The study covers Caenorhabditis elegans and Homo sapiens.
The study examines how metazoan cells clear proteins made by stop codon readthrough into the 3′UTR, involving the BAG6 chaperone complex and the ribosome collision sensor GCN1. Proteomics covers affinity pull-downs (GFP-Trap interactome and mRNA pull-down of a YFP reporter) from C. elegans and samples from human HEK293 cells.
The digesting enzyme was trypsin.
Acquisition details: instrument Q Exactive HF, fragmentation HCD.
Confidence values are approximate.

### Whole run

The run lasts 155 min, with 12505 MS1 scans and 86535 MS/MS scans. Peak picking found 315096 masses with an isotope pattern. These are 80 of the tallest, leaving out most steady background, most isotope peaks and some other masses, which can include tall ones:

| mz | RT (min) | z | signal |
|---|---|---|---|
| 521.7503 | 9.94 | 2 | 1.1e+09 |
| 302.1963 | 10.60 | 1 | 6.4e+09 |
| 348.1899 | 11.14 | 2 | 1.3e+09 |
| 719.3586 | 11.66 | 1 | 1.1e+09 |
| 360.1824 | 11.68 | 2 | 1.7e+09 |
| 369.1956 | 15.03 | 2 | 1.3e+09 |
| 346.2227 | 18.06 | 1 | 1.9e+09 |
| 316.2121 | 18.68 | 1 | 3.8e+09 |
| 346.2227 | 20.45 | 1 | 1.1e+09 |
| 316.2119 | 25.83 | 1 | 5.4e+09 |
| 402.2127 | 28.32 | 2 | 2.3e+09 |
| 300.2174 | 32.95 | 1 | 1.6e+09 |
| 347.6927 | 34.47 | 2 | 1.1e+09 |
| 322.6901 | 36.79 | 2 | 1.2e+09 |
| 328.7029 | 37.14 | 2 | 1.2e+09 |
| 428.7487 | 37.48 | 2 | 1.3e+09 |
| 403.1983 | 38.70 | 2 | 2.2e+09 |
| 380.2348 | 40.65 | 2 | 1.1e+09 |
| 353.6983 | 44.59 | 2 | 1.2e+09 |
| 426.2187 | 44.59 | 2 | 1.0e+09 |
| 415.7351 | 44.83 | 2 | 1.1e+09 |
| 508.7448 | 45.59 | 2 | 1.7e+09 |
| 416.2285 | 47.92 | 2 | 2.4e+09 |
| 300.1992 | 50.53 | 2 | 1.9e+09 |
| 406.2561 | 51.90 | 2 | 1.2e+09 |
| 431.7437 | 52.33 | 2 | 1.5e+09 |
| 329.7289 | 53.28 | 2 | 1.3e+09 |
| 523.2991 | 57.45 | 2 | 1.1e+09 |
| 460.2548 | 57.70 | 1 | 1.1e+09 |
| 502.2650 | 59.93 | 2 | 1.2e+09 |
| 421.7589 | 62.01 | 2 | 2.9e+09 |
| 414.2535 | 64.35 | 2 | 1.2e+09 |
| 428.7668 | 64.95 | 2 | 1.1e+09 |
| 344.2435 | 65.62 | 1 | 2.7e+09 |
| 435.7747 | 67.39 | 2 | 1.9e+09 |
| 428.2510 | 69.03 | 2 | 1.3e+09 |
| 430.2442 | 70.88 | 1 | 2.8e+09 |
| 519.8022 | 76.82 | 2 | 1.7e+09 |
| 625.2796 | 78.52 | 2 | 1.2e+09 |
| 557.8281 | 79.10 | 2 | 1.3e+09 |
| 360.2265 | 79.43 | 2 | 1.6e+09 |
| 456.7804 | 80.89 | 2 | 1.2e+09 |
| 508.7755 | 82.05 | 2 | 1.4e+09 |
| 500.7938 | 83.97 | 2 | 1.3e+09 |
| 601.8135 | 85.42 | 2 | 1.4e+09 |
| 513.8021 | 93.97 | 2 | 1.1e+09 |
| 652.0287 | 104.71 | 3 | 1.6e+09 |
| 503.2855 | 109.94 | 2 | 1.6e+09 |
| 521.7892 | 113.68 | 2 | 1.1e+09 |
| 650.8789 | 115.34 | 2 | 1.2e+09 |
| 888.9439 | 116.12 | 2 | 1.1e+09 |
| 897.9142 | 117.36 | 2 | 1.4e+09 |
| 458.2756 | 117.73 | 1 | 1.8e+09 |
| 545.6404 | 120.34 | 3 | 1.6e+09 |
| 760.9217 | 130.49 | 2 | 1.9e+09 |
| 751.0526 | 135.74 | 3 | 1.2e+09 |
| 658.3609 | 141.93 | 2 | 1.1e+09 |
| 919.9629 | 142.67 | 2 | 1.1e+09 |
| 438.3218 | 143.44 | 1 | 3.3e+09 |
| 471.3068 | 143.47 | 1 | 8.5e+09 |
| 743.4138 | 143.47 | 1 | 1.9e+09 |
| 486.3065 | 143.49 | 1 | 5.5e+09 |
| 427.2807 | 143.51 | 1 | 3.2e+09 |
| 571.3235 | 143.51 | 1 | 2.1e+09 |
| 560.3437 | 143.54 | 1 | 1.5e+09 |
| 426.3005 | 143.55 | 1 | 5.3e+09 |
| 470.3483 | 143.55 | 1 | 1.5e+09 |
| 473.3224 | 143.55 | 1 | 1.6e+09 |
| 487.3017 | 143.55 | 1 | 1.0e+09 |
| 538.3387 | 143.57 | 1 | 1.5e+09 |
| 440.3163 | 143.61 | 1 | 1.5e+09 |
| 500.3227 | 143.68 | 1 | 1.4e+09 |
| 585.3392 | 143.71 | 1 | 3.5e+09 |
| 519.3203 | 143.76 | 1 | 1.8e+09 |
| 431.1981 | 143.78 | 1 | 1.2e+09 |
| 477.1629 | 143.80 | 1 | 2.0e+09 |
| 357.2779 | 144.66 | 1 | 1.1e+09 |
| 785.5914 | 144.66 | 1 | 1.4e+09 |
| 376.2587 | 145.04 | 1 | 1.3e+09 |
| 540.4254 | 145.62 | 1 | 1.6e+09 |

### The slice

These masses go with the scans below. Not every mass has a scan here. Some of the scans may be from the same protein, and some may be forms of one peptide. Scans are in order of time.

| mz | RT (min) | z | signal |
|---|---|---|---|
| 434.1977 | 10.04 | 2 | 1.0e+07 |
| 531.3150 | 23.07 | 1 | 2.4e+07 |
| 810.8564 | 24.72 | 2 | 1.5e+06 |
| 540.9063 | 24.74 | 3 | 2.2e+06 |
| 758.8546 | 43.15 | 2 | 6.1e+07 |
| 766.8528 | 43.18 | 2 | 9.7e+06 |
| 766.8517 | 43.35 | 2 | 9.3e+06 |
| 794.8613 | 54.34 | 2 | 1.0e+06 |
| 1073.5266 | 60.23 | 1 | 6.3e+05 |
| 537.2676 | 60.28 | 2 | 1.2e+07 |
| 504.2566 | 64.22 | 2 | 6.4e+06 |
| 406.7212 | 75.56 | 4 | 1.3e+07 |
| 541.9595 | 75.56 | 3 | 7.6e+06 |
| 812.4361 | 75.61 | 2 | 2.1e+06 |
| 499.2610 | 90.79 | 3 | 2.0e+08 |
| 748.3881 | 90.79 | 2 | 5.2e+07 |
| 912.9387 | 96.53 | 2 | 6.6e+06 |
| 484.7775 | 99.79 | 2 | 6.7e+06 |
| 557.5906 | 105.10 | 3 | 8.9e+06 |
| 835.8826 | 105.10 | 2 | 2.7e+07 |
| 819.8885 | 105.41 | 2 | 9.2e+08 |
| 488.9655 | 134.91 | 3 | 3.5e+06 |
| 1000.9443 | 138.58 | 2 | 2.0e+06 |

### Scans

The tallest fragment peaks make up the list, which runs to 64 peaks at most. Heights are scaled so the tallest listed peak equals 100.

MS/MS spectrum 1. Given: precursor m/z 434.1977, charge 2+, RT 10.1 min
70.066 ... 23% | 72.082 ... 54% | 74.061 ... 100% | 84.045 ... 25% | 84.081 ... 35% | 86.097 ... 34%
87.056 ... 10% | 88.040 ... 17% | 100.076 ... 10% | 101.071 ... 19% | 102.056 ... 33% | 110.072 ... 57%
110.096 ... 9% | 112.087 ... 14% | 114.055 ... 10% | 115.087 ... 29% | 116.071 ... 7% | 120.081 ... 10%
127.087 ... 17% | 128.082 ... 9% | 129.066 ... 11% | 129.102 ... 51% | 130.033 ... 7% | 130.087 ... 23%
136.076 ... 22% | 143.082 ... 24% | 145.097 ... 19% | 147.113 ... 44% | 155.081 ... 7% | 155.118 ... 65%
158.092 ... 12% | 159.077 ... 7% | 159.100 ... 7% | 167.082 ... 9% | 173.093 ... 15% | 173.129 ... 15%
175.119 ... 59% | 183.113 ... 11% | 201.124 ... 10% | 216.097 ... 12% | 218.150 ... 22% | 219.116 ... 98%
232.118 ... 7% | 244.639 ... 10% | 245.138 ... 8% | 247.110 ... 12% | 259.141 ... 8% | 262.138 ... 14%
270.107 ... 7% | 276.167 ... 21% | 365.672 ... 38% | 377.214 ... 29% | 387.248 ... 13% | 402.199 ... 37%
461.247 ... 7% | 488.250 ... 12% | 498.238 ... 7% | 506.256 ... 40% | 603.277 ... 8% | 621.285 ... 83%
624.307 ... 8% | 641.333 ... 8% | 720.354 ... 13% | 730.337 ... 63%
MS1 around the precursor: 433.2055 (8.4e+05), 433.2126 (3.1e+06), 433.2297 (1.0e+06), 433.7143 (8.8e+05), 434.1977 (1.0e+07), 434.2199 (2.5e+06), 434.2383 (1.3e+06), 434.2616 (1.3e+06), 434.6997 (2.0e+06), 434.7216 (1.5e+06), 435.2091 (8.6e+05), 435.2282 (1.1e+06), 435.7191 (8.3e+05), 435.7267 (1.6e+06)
Annotation: y1 +R = 175.12; y2 +T = 276.17; y3 +T = 377.21; y4 +E = 506.26; y5 +D = 621.29; y6 +V = 720.35; b2 +M(ox)V = 247.11; y1-NH3 = 158.09; y2-NH3 = 259.14; y4-H2O = 488.25; y5-H2O = 603.28; b2-CH4SO = 183.11; a2 = 219.12; precursor-CH4SO^2+ = 402.20; V immonium = 72.08; T immonium = 74.06; E-H2O immonium = 84.05; D immonium = 88.04; E immonium = 102.06; R-NH3 immonium = 112.09
Suggested sequence: M(ox)VDETTR (prob. 99%)
Protein: Glutathione peroxidase (gpx-5, Q93204)

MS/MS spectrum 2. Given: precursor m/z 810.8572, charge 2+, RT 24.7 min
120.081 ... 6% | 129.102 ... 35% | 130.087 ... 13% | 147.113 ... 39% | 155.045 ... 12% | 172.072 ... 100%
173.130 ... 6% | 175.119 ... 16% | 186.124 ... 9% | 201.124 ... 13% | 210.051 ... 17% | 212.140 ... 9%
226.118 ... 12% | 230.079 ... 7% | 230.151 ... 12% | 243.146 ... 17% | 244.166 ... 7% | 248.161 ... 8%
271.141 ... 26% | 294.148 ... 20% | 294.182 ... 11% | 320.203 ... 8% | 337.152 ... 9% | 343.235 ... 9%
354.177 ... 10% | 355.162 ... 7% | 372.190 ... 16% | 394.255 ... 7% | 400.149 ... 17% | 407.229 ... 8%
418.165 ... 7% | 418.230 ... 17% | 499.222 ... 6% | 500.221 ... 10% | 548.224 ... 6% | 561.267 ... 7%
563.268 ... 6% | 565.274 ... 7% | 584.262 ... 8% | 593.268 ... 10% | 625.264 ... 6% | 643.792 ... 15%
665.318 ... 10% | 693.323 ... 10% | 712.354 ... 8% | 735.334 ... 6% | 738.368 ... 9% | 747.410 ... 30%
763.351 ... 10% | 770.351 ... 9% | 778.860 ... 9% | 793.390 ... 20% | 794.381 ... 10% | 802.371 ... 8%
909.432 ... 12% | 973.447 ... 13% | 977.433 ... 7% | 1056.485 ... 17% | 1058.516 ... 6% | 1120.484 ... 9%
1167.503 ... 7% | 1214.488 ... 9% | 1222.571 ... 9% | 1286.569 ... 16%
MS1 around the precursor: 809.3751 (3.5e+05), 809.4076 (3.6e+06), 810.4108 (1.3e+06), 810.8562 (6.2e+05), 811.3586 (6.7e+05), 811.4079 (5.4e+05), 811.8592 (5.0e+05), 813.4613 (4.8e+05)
Annotation: y1 +K = 147.11; y2 +M(ox) = 294.15; y3 +L = 407.23; y5 +EE = 665.32; y6 +H = 802.37; y8 +GN = 973.45; y9 +M(ox) = 1120.48; y10^2+ +E = 625.26; b2 +GN = 172.07; b3 +V = 271.14; b4 +T = 372.19; b11 = 1214.49; y1-H2O = 129.10; y1-NH3 = 130.09; y2-CH4SO = 230.15; y3-CH4SO = 343.24; y9-CH4SO = 1056.49; y10-CH4SO^2+ = 593.27; y11-CH4SO = 1286.57; b2-NH3 = 155.05; b4-H2O = 354.18; b4-NH3 = 355.16; a3 = 243.15; precursor-CH4SO^2+ = 778.86
Suggested sequence: GNVTEM(ox)GNHEELM(ox)K (prob. 99%)
Protein: HAlF transporter (PGP related) (haf-7, Q9U275)

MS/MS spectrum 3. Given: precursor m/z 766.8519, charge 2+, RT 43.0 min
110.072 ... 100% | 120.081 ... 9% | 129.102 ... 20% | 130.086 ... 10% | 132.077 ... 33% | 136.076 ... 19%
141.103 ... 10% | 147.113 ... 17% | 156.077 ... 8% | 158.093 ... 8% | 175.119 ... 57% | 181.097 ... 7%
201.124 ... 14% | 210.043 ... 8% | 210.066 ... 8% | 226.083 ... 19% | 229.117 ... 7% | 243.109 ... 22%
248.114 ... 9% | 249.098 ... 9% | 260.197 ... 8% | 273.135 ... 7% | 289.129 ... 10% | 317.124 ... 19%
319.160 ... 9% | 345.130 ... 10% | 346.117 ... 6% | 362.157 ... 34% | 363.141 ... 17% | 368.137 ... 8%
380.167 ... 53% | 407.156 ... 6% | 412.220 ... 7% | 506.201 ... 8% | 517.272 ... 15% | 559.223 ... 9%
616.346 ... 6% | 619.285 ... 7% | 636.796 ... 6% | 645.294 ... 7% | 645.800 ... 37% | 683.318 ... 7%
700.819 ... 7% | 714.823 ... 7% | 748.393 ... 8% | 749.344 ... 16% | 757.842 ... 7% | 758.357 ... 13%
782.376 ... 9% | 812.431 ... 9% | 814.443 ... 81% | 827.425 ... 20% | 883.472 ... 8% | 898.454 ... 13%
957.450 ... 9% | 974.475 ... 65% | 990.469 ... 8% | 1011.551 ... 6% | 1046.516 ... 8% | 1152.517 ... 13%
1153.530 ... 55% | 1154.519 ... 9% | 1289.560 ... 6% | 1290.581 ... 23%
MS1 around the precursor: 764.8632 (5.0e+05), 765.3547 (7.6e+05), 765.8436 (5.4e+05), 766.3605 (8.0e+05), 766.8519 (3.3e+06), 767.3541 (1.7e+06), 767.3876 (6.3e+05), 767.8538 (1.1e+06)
Annotation: none made
Suggested sequence: unknown

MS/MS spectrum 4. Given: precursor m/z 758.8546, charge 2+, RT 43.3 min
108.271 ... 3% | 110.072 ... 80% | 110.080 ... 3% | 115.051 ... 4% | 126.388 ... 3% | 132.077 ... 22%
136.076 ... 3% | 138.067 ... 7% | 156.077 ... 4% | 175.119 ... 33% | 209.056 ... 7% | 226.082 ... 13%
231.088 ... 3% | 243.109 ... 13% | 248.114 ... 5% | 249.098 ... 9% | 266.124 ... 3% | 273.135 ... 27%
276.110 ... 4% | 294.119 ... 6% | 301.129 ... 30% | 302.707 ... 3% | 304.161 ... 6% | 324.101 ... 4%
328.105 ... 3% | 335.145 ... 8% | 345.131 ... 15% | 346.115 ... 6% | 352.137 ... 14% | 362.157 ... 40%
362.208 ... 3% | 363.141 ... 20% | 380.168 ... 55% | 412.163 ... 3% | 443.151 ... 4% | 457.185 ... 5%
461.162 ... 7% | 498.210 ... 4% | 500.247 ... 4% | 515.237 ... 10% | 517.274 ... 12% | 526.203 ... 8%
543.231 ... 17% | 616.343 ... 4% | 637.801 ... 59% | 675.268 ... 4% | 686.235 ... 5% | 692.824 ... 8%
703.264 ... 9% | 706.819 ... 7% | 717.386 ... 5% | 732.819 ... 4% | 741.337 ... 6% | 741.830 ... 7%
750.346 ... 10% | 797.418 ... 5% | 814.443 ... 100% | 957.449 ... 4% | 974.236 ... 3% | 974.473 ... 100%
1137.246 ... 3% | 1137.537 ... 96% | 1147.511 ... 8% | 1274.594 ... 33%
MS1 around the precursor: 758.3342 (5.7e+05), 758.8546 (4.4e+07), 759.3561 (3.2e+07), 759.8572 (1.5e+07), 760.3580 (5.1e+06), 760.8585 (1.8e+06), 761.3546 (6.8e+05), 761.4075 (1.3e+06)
Annotation: y1 +R = 175.12; y2 +E = 304.16; y4 +NV = 517.27; y5 +V = 616.34; y6 +T = 717.39; y7 +P = 814.44; y8 +C(cam) = 974.47; y9 +Y = 1137.54; y10 +H = 1274.59; y10^2+ = 637.80; b2 +NQ = 243.11; b3 +H = 380.17; b4 +Y = 543.23; b5 +C(cam) = 703.26; y4-NH3 = 500.25; y7-NH3 = 797.42; y8-NH3 = 957.45; y11-H2O^2+ = 692.82; b2-NH3 = 226.08; b3-H2O = 362.16; b3-NH3 = 363.14; b4-NH3 = 526.20; b5-NH3 = 686.24; a4 = 515.24; a5 = 675.27; precursor-NH3^2+ = 750.35; QH internal = 266.12; HY-CO internal = 273.14; HY internal = 301.13; YC(cam) internal = 324.10; HYC(cam) internal = 461.16; H immonium = 110.07; Y immonium = 136.08
Suggested sequence: NQHYC(cam)PTVNVER (prob. 99%)
Protein: Large ribosomal subunit protein uL15 (rpl-27a, Q9BKU5)

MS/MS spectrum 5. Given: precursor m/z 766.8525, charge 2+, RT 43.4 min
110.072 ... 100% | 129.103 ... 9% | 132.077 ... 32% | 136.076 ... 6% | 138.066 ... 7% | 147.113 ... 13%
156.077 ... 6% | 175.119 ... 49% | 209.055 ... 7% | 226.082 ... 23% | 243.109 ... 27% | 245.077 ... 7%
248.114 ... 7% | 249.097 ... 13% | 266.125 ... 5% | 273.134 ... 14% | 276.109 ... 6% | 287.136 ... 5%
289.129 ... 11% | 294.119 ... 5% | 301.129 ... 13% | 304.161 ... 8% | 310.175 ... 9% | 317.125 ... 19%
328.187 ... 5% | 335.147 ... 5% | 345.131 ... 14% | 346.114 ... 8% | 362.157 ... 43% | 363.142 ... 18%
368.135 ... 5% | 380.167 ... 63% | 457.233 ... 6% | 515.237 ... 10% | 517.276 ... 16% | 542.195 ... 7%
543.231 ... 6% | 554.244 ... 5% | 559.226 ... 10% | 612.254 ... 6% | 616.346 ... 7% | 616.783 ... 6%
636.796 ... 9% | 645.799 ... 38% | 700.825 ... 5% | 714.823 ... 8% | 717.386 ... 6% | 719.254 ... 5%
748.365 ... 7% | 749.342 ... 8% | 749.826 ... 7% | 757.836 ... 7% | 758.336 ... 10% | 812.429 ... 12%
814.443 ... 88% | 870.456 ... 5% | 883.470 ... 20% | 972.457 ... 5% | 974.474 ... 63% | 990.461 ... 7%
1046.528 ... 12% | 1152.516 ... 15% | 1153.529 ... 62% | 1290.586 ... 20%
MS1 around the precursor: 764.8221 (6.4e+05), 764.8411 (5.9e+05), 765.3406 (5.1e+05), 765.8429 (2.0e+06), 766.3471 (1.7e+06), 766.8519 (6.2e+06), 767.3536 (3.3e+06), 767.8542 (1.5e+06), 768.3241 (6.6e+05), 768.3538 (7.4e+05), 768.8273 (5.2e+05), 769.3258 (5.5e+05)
Annotation: none made
Suggested sequence: no reliable match

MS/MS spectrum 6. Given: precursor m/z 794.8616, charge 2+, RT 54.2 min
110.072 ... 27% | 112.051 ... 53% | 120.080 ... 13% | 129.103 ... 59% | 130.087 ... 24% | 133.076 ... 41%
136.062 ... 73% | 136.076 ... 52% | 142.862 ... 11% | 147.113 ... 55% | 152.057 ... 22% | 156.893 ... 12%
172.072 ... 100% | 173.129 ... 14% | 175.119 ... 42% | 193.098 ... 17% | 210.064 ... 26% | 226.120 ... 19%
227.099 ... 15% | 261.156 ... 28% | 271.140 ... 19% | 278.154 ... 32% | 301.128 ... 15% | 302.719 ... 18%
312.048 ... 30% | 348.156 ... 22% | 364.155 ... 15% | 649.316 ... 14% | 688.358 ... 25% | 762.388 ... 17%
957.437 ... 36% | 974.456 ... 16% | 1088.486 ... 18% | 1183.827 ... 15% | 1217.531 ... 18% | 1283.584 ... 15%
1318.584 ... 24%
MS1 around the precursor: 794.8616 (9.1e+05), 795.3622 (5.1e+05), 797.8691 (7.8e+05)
Relative to scan 2, this peptide measures about 31.99 Da lighter. Shared peaks include scan 2's b2, b3 and y1. Shifted by that mass: scan 2's y9 to 1088.49.
Annotation: y1 +K = 147.11; y2 +M = 278.15; y5 +EEL = 649.32; y8 +GNH = 957.44; y9 +M = 1088.49; y10 +E = 1217.53; y11 +T = 1318.58; b2 +GN = 172.07; b3 +V = 271.14; y1-H2O = 129.10; y1-NH3 = 130.09; H immonium = 110.07
Suggested sequence: GNVTEMGNHEELMK (prob. 99%)
Protein: HAlF transporter (PGP related) (haf-7, Q9U275)

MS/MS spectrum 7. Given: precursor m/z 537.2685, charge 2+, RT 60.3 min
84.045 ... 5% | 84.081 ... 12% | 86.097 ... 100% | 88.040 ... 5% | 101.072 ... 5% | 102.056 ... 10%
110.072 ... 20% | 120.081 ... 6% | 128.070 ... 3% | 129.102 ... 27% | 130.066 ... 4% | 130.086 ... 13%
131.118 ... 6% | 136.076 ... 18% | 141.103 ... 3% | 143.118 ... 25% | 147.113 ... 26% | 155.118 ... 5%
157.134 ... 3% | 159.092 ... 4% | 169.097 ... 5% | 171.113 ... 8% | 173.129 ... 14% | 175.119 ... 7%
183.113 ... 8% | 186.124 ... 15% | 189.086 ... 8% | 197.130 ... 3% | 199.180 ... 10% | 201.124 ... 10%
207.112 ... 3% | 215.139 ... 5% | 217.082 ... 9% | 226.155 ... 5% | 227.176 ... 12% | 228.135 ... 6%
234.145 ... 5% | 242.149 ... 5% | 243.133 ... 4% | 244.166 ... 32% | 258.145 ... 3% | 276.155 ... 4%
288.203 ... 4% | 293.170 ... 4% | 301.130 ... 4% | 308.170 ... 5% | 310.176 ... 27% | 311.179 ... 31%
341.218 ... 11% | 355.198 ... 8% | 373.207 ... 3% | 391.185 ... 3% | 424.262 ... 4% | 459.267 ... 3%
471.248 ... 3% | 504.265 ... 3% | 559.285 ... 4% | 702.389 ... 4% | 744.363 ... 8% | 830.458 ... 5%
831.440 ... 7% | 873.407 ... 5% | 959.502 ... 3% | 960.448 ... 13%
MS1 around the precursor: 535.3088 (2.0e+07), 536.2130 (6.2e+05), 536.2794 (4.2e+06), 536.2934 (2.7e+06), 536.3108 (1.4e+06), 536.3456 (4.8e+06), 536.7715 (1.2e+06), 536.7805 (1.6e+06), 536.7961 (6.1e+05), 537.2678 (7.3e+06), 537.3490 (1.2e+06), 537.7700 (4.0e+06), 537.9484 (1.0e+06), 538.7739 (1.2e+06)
Annotation: y1 +K = 147.11; y2 +P = 244.17; y3 +E = 373.21; y4 +W = 559.29; y6 +AN = 744.36; y7 +E = 873.41; y8 +S = 960.45; b2 +LS = 201.12; y1-H2O = 129.10; y1-NH3 = 130.09; y2-H2O = 226.16; y3-H2O = 355.20; b2-H2O = 183.11; a2 = 173.13; E-H2O immonium = 84.05; K-NH3 immonium = 84.08; L/I immonium = 86.10; E immonium = 102.06; W immonium = 159.09
Suggested sequence: LSEANWEPK (prob. 99%)
Protein: PERMeable eggshell (perm-4, O44144)

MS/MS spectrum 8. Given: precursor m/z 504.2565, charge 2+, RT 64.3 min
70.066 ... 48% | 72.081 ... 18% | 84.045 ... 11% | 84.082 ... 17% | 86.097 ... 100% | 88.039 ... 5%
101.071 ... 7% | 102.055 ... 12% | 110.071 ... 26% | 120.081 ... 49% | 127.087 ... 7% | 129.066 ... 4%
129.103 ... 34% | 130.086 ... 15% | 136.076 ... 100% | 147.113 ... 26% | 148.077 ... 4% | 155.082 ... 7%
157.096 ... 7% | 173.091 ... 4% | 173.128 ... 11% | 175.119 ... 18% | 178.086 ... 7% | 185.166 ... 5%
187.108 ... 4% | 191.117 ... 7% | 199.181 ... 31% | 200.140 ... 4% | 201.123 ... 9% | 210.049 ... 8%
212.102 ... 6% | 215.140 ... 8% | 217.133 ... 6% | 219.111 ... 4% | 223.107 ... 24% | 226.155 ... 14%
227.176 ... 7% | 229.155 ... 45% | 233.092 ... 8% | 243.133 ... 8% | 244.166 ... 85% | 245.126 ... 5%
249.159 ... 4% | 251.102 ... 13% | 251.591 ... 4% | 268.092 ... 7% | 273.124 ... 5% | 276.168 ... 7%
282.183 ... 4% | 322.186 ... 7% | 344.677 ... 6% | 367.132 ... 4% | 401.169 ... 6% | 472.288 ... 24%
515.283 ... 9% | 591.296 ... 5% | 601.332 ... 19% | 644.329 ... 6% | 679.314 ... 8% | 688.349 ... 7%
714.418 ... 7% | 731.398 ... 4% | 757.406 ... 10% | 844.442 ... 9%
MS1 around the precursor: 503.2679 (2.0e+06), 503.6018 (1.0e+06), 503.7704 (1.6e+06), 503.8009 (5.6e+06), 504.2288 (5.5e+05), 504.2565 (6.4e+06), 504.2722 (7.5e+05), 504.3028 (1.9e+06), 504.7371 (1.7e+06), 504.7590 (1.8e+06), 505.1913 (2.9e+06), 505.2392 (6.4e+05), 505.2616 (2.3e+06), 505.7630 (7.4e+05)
Annotation: y1 +K = 147.11; y2 +P = 244.17; y5 +GVD = 515.28; y6 +E = 644.33; y7 +L = 757.41; y8 +S = 844.44; b2 +YS = 251.10; y1-H2O = 129.10; y1-NH3 = 130.09; y2-H2O = 226.16; b2-H2O = 233.09; a2 = 223.11; GV internal = 157.10; SL-CO internal = 173.13; SL internal = 201.12; LE-CO internal = 215.14; LE internal = 243.13; EGVD internal = 401.17; P immonium = 70.07; V immonium = 72.08; E-H2O immonium = 84.05; K-NH3 immonium = 84.08; L/I immonium = 86.10; D immonium = 88.04; E immonium = 102.06; Y immonium = 136.08
Suggested sequence: YSLEGVDPK (prob. 99%)
Protein: ADP/ATP translocase (CELE_F25B4.7, P91270)

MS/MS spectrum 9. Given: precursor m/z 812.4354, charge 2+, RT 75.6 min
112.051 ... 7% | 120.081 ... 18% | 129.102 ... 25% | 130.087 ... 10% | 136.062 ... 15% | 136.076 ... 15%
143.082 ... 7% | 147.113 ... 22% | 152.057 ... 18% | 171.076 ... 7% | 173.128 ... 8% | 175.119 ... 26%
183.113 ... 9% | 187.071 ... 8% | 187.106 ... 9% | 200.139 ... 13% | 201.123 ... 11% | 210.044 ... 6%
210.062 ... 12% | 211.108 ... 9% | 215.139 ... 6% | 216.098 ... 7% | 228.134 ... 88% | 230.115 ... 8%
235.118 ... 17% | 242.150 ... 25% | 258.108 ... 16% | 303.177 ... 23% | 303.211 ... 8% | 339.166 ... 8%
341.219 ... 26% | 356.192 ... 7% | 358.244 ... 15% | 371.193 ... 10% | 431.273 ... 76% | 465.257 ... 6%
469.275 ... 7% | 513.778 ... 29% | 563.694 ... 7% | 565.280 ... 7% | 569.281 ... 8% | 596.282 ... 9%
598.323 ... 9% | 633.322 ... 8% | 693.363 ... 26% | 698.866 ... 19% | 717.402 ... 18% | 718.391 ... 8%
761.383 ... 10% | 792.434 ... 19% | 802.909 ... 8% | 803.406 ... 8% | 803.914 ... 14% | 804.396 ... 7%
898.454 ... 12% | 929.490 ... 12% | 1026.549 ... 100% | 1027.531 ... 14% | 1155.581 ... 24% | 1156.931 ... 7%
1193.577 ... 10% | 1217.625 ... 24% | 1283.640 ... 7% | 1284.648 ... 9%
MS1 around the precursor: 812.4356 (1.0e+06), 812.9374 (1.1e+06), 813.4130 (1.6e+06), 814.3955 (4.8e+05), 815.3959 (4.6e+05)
Annotation: y1 +K = 147.11; y2 +R = 303.21; y3 +Q = 431.27; y5 +FD = 693.36; y6 +V = 792.43; y7 +H = 929.49; y7^2+ = 465.26; y8 +P = 1026.55; y8^2+ = 513.78; y9 +E = 1155.58; y10 +Q = 1283.64; y11^2+ +L = 698.87; b2 +LN = 228.13; b3 +L = 341.22; b4 +Q = 469.28; b5 +E = 598.32; b10 = 1193.58; y1-H2O = 129.10; y1-NH3 = 130.09; y10-H2O^2+ = 633.32; b2-NH3 = 211.11; a2 = 200.14; precursor-NH3^2+ = 803.91; QE-CO internal = 230.12; PH internal = 235.12; LQ internal = 242.15; QE internal = 258.11; NLQ internal = 356.19; LQE internal = 371.19; PHVFD internal = 596.28; F immonium = 120.08; y10 iso1 = 1284.65
Suggested sequence: LNLQEPHVFDQRK (prob. 99%)
Protein: Cytochrome b-c1 complex subunit 7 (CELE_T02H6.11, Q9N5E4)

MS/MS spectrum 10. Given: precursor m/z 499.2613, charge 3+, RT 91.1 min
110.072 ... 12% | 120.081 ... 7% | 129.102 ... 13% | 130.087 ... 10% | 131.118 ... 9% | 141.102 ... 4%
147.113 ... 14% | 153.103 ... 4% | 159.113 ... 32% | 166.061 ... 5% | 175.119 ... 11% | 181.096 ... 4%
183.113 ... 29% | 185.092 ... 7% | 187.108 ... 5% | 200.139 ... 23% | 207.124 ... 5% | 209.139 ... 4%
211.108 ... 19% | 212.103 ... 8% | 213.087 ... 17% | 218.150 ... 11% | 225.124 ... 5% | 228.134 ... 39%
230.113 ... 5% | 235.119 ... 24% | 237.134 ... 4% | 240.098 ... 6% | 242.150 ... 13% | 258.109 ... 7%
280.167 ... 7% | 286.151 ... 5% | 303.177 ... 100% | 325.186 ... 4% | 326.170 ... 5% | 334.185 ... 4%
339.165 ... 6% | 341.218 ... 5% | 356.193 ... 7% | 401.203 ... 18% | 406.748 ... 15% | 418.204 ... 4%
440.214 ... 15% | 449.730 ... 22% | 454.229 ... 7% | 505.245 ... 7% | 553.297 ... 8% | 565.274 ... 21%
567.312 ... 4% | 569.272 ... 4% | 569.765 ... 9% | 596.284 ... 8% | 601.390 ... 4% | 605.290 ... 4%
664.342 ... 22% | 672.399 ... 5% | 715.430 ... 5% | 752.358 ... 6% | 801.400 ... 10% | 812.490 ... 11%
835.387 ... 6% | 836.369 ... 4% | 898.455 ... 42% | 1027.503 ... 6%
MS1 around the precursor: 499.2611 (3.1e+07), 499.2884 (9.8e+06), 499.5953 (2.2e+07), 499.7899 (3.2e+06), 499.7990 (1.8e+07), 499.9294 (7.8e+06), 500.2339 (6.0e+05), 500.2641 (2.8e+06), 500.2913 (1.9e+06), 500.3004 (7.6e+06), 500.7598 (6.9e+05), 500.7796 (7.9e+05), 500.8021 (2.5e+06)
Against scan 9, this peptide measures about 128.09 Da lighter. The peaks in common include that scan's b2 and b3. Shifted by that mass: that scan's y2 to 175.12 (y1 here), y3 to 303.18 (y2 here), y5 to 565.27 (y4 here), y6 to 664.34 (y5 here), y7 to 801.40 (y6 here).
Annotation: y1 +R = 175.12; y2 +Q = 303.18; y3 +D = 418.20; y4 +F = 565.27; y5 +V = 664.34; y6 +H = 801.40; y6^2+ = 401.20; y7 +P = 898.46; y7^2+ = 449.73; y8 +E = 1027.50; b2 +LN = 228.13; b3 +L = 341.22; y2-NH3 = 286.15; y8-H2O^2+ = 505.25; y9-H2O^2+ = 569.27; y9-NH3^2+ = 569.77; b2-NH3 = 211.11; a2 = 200.14; PH-CO internal = 207.12; HV-CO internal = 209.14; QE-CO internal = 230.11; PH internal = 235.12; HV internal = 237.13; QE-H2O internal = 240.10; LQ internal = 242.15; QE internal = 258.11; PHV internal = 334.19; NLQ internal = 356.19; PHVFD internal = 596.28; H immonium = 110.07; F immonium = 120.08
Suggested sequence: LNLQEPHVFDQR (prob. 99%)
Protein: Cytochrome b-c1 complex subunit 7 (CELE_T02H6.11, Q9N5E4)

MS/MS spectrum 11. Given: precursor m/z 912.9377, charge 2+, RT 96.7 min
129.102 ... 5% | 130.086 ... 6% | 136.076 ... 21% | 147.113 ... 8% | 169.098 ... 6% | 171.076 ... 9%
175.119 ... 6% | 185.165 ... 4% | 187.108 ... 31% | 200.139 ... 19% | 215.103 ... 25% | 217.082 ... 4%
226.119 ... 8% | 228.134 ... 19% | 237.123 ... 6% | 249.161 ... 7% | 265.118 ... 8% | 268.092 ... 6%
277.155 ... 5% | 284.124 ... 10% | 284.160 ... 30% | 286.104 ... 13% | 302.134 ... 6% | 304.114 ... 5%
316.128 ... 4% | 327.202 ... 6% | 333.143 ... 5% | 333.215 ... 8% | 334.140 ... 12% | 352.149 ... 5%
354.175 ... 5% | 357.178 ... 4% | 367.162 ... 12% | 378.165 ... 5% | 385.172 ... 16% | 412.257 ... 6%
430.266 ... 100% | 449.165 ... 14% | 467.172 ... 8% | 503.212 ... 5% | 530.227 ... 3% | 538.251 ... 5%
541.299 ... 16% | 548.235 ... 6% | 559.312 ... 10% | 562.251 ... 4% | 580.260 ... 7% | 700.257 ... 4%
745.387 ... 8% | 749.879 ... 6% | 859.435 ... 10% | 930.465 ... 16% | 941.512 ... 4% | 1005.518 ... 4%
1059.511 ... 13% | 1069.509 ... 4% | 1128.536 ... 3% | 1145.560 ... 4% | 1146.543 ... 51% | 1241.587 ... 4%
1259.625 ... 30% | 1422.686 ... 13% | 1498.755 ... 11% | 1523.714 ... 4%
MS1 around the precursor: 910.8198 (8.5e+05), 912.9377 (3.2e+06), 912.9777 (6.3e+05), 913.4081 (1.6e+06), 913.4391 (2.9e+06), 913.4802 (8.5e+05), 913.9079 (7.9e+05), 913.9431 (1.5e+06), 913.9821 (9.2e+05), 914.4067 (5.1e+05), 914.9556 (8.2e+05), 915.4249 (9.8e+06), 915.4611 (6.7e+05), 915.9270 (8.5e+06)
Annotation: y1 +K = 147.11; y2 +K(cm) = 333.22; y3 +P = 430.27; y4 +E = 559.31; y5 +W = 745.39; y6 +N = 859.44; y7 +A = 930.47; y8 +E = 1059.51; y9 +S = 1146.54; y10 +L = 1259.63; y11 +Y = 1422.69; b2 +VD = 215.10; b3 +S = 302.13; y1-H2O = 129.10; y1-NH3 = 130.09; y3-H2O = 412.26; y4-H2O = 541.30; y9-H2O = 1128.54; b3-H2O = 284.12; b4-H2O = 385.17; b5-H2O = 548.24; a2 = 187.11; SE internal = 217.08; TY-CO internal = 237.12; YL-CO internal = 249.16; TY internal = 265.12; YL internal = 277.16; PK(cm) internal = 284.16; DST-H2O internal = 286.10; DST internal = 304.11; WE internal = 316.13; STY-H2O internal = 334.14; STY internal = 352.15; Y immonium = 136.08
Suggested sequence: VDSTYLSEANWEPK(cm)K (prob. 75%); other (prob. 25%)
Protein: PERMeable eggshell (perm-4, O44144), if the peptide is right

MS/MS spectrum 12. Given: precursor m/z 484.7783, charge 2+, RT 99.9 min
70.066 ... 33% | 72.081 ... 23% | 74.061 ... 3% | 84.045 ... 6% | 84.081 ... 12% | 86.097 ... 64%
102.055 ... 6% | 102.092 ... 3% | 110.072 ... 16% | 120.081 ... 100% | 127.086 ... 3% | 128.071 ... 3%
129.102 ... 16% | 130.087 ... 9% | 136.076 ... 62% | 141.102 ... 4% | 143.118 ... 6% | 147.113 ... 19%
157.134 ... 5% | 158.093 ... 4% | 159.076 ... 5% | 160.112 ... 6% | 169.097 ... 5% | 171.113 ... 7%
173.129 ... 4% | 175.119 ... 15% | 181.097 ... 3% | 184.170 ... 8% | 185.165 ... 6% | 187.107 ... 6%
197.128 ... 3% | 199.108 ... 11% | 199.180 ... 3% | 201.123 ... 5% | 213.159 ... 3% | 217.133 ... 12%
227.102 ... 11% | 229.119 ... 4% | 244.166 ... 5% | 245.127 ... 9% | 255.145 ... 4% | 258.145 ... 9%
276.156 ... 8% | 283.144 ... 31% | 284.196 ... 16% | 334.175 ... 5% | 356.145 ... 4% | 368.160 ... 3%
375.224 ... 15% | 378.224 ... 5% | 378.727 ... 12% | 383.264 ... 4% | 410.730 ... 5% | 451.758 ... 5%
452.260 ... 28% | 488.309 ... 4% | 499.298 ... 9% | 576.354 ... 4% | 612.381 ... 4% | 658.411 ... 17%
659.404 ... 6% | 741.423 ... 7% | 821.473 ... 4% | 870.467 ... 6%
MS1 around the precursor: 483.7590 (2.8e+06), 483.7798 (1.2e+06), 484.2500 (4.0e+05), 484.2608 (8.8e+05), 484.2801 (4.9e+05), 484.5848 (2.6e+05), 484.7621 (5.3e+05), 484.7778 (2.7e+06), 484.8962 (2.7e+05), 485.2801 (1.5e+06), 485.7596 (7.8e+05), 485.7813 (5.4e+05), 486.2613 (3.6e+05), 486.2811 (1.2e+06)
Annotation: y1 +K = 147.11; y2 +E = 276.16; y3 +V = 375.22; y4 +I = 488.31; y6 +GL = 658.41; y7 +Y = 821.47; b3 +FYG = 368.16; y1-H2O = 129.10; y1-NH3 = 130.09; y2-H2O = 258.15; a2 = 283.14; GL-CO internal = 143.12; GL internal = 171.11; IV-CO internal = 185.17; VE-CO internal = 201.12; IV internal = 213.16; VE internal = 229.12; GLI internal = 284.20; YGL internal = 334.18; GLIV internal = 383.26; V immonium = 72.08; E-H2O immonium = 84.05; K-NH3 immonium = 84.08; L/I immonium = 86.10; E immonium = 102.06; F immonium = 120.08; Y immonium = 136.08
Suggested sequence: FYGLIVEK (prob. 98%)
Protein: HAlF transporter (PGP related) (haf-7, Q9U275)

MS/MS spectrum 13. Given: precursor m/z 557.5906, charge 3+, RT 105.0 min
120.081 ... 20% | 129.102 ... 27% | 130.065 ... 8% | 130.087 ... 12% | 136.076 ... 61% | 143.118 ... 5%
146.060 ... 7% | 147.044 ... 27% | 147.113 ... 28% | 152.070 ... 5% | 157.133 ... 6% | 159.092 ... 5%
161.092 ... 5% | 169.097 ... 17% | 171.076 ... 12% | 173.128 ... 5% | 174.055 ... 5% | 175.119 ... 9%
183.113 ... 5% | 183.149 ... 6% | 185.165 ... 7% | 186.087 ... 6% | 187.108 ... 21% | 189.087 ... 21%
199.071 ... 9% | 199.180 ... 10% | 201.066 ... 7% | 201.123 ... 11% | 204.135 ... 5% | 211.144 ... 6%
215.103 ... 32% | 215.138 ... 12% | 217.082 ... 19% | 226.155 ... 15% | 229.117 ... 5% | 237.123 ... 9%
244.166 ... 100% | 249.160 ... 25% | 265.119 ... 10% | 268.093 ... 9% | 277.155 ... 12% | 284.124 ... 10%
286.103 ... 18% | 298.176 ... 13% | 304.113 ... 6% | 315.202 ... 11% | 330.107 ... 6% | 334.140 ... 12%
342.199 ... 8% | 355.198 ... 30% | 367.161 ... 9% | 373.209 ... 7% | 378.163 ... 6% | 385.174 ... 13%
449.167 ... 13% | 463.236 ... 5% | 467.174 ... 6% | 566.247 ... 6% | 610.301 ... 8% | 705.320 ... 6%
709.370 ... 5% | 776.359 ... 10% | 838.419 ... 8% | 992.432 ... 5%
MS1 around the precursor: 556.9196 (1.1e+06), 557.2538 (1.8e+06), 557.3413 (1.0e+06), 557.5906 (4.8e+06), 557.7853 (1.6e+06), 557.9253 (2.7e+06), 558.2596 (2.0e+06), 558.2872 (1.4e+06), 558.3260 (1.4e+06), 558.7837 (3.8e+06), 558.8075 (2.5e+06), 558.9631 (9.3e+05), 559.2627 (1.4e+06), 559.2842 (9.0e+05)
Compared with scan 7, this peptide measures about 597.23 Da heavier. The peaks in common include scan 7's y1, y2 and y3.
Annotation: y1 +K = 147.11; y2 +P = 244.17; y3 +E = 373.21; y3^2+ = 187.11; y5 +NW(diox) = 705.32; y6 +A = 776.36; y8 +SE = 992.43; b2 +VD = 215.10; b5 +STY = 566.25; y1-H2O = 129.10; y1-NH3 = 130.09; y2-H2O = 226.16; y3-H2O = 355.20; b3-H2O = 284.12; b4-H2O = 385.17; ST-CO internal = 161.09; ST-H2O internal = 171.08; LS-CO internal = 173.13; LS-H2O internal = 183.11; AN internal = 186.09; ST internal = 189.09; SE-H2O internal = 199.07; LS internal = 201.12; SE internal = 217.08; TY-CO internal = 237.12; YL-CO internal = 249.16; TY internal = 265.12; YL internal = 277.16; DST-H2O internal = 286.10; DST internal = 304.11; Y immonium = 136.08; W immonium = 159.09
Suggested sequence: VDSTYLSEANW(diox)EPK (prob. 90%)
Protein: PERMeable eggshell (perm-4, O44144)

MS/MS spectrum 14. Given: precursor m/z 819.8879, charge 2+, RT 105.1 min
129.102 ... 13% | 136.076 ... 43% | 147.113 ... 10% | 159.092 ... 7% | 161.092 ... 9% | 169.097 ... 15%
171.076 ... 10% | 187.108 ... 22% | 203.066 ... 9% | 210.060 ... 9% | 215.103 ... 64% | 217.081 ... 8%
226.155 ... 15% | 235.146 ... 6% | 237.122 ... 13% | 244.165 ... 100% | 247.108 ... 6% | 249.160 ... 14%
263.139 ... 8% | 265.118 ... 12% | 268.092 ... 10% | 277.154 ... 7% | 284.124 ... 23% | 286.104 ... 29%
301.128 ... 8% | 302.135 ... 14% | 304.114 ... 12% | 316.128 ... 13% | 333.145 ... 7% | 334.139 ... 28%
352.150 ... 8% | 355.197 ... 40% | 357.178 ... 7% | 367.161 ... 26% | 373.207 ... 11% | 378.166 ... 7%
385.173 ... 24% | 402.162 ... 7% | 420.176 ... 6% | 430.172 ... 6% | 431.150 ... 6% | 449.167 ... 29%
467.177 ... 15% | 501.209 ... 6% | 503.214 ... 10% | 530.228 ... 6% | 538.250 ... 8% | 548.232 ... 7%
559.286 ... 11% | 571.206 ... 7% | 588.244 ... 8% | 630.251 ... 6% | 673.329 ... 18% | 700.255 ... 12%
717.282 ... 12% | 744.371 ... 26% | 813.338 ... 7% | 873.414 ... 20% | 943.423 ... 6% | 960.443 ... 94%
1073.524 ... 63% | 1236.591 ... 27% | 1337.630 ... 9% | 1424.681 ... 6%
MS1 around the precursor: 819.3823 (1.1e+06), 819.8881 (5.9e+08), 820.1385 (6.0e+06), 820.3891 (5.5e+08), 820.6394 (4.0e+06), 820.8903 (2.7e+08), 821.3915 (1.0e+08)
Against scan 13, the neutral mass is about 31.99 Da lighter. The peaks in common include scan 13's b2, y1, y2 and y3. Moved by the same mass: that scan's y5 to 673.33, y6 to 744.37, y8 to 960.44.
Annotation: y1 +K = 147.11; y2 +P = 244.17; y3 +E = 373.21; y4 +W = 559.29; y5 +N = 673.33; y6 +A = 744.37; y7 +E = 873.41; y8 +S = 960.44; y9 +L = 1073.52; y10 +Y = 1236.59; y11 +T = 1337.63; y12 +S = 1424.68; b2 +VD = 215.10; b3 +S = 302.14; y1-H2O = 129.10; y2-H2O = 226.16; y3-H2O = 355.20; y8-NH3 = 943.42; b3-H2O = 284.12; b4-H2O = 385.17; b5-H2O = 548.23; a2 = 187.11; DS internal = 203.07; SE internal = 217.08; TY-CO internal = 237.12; TY-H2O internal = 247.11; YL-CO internal = 249.16; TY internal = 265.12; YL internal = 277.15; DST-H2O internal = 286.10; NW internal = 301.13; DST internal = 304.11; WE internal = 316.13; STY-H2O internal = 334.14; STY internal = 352.15; SEAN internal = 402.16; NWE internal = 430.17; DSTY internal = 467.18; EANW internal = 501.21; Y immonium = 136.08; W immonium = 159.09
Suggested sequence: VDSTYLSEANWEPK (prob. 99%)
Protein: PERMeable eggshell (perm-4, O44144)

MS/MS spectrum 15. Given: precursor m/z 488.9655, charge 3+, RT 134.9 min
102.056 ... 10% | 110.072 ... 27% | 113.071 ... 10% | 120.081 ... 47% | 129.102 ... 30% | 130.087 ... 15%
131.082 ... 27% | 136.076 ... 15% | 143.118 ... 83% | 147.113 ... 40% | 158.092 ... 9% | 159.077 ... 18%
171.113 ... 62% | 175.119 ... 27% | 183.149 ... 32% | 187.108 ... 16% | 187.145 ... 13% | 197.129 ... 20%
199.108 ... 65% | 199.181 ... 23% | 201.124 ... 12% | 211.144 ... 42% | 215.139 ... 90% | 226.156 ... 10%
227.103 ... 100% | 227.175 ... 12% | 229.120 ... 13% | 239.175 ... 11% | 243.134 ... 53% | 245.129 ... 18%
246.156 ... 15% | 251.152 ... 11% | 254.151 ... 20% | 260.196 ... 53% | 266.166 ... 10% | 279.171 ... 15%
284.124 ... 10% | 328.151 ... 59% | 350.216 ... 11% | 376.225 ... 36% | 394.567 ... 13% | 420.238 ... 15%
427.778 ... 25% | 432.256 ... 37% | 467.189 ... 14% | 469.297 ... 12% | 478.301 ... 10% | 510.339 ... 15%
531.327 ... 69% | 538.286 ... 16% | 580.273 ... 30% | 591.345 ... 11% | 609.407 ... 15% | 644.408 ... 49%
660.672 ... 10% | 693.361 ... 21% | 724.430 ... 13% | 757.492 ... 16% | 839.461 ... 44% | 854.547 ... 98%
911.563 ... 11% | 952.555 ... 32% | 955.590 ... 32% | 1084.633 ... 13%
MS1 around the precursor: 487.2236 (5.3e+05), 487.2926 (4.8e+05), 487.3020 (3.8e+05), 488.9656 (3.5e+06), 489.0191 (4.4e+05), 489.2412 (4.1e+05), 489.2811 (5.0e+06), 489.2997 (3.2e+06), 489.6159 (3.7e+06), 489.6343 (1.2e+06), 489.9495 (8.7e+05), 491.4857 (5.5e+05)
Annotation: y1 +R = 175.12; y2 +A = 246.16; y3 +K(cm) = 432.26; y4 +V = 531.33; y4^2+ = 266.17; y5 +I = 644.41; y6 +L = 757.49; y7 +P = 854.55; y7^2+ = 427.78; y8 +T = 955.59; y8^2+ = 478.30; y9 +E = 1084.63; y10^2+ +P = 591.35; y10^3+ = 394.57; b2 +GL = 171.11; y1-NH3 = 158.09; y8-H2O^2+ = 469.30; a2 = 143.12; PET internal = 328.15; PETPL internal = 538.29; E immonium = 102.06
Suggested sequence: GLLPETPLIVK(cm)AR (prob. 75%); other (prob. 25%)
Protein: Large ribosomal subunit protein uL15 (rpl-27a, Q9BKU5), if the peptide is right

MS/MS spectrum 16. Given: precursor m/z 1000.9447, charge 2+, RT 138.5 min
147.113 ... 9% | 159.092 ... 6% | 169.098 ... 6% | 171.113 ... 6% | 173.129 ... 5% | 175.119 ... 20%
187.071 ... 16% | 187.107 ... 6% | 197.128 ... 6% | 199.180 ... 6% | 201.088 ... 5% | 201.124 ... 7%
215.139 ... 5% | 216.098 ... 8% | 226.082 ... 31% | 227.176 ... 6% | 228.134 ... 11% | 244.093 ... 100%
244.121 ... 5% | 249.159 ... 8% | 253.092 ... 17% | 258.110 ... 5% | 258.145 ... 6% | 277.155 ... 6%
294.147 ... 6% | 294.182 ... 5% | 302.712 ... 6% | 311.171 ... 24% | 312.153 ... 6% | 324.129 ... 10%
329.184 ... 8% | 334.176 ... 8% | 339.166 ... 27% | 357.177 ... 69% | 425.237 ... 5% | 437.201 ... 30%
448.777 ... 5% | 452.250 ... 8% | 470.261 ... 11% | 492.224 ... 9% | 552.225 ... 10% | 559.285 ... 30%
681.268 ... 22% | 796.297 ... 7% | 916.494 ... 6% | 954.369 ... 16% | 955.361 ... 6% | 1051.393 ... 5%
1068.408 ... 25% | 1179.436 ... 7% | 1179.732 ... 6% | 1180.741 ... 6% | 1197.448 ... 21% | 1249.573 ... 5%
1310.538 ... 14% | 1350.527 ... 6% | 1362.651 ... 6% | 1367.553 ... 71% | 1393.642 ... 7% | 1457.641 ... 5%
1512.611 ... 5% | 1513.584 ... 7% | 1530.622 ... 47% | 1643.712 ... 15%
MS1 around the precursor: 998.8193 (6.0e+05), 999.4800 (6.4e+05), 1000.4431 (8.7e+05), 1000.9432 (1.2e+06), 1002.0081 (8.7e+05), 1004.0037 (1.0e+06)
Annotation: y1 +R = 175.12; y3 +MM = 437.20; y4 +D = 552.23; y5 +E = 681.27; y6 +D = 796.30; y8 +GT = 954.37; y9 +N = 1068.41; y10 +E = 1197.45; y11 +L = 1310.54; y12 +G = 1367.55; y13 +Y = 1530.62; y14 +L = 1643.71; b2 +EN = 244.09; b3 +I = 357.18; b4 +L = 470.26; y9-NH3 = 1051.39; y10-H2O = 1179.44; y12-NH3 = 1350.53; y13-H2O = 1512.61; y13-NH3 = 1513.58; b2-H2O = 226.08; b3-H2O = 339.17; b4-H2O = 452.25; a2 = 216.10; a3 = 329.18; GL internal = 171.11; IL-CO internal = 199.18; IL internal = 227.18; NI internal = 228.13; LY-CO internal = 249.16; LY internal = 277.16; LYG internal = 334.18
Suggested sequence: ENILYGLENGTDEDMMR at M+1 (prob. 99%)
Protein: HAlF transporter (PGP related) (haf-7, Q9U275)

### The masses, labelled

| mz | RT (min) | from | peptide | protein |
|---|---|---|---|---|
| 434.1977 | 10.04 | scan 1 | M(ox)VDETTR | gpx-5 |
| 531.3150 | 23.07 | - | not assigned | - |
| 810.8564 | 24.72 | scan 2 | GNVTEM(ox)GNHEELM(ox)K | haf-7 |
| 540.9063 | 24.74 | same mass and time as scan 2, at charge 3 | GNVTEM(ox)GNHEELM(ox)K | haf-7 |
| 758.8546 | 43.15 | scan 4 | NQHYC(cam)PTVNVER | rpl-27a |
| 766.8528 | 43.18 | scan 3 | not assigned | - |
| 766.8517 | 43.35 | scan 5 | not assigned | - |
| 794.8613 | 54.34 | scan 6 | GNVTEMGNHEELMK | haf-7 |
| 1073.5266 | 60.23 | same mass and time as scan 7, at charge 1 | LSEANWEPK | perm-4 |
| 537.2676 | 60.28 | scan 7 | LSEANWEPK | perm-4 |
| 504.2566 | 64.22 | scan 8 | YSLEGVDPK | ADP/ATP translocase (P91270) |
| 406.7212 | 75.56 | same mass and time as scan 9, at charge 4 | LNLQEPHVFDQRK | Cytochrome b-c1 complex subunit 7 (Q9N5E4) |
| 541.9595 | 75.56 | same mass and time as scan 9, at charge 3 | LNLQEPHVFDQRK | Cytochrome b-c1 complex subunit 7 (Q9N5E4) |
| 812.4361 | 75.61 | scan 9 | LNLQEPHVFDQRK | Cytochrome b-c1 complex subunit 7 (Q9N5E4) |
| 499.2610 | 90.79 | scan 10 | LNLQEPHVFDQR | Cytochrome b-c1 complex subunit 7 (Q9N5E4) |
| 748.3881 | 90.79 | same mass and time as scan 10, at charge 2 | LNLQEPHVFDQR | Cytochrome b-c1 complex subunit 7 (Q9N5E4) |
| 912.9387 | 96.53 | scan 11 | VDSTYLSEANWEPK(cm)K (uncertain) | perm-4, if the peptide is right |
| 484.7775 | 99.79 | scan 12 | FYGLIVEK | haf-7 |
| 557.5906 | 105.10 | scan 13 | VDSTYLSEANW(diox)EPK | perm-4 |
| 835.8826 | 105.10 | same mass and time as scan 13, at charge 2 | VDSTYLSEANW(diox)EPK | perm-4 |
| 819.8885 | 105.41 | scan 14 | VDSTYLSEANWEPK | perm-4 |
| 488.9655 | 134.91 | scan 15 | GLLPETPLIVK(cm)AR (uncertain) | rpl-27a, if the peptide is right |
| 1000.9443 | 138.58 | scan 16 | ENILYGLENGTDEDMMR at M+1 | haf-7 |

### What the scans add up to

- Scans 2, 6, 12 and 16: 3 peptides of HAlF transporter (PGP related) (haf-7, Q9U275). These scans cover residues 390-397, 643-659 and 761-774 of its 807 residues.
- Scans 7, 13 and 14: 2 peptides of PERMeable eggshell (perm-4, O44144). These scans cover residues 189-202 of its 331 residues. Scan 11 may belong here too.
- Scans 9 and 10: 2 peptides of Cytochrome b-c1 complex subunit 7 (CELE_T02H6.11, Q9N5E4). These scans cover residues 58-70 of its 130 residues.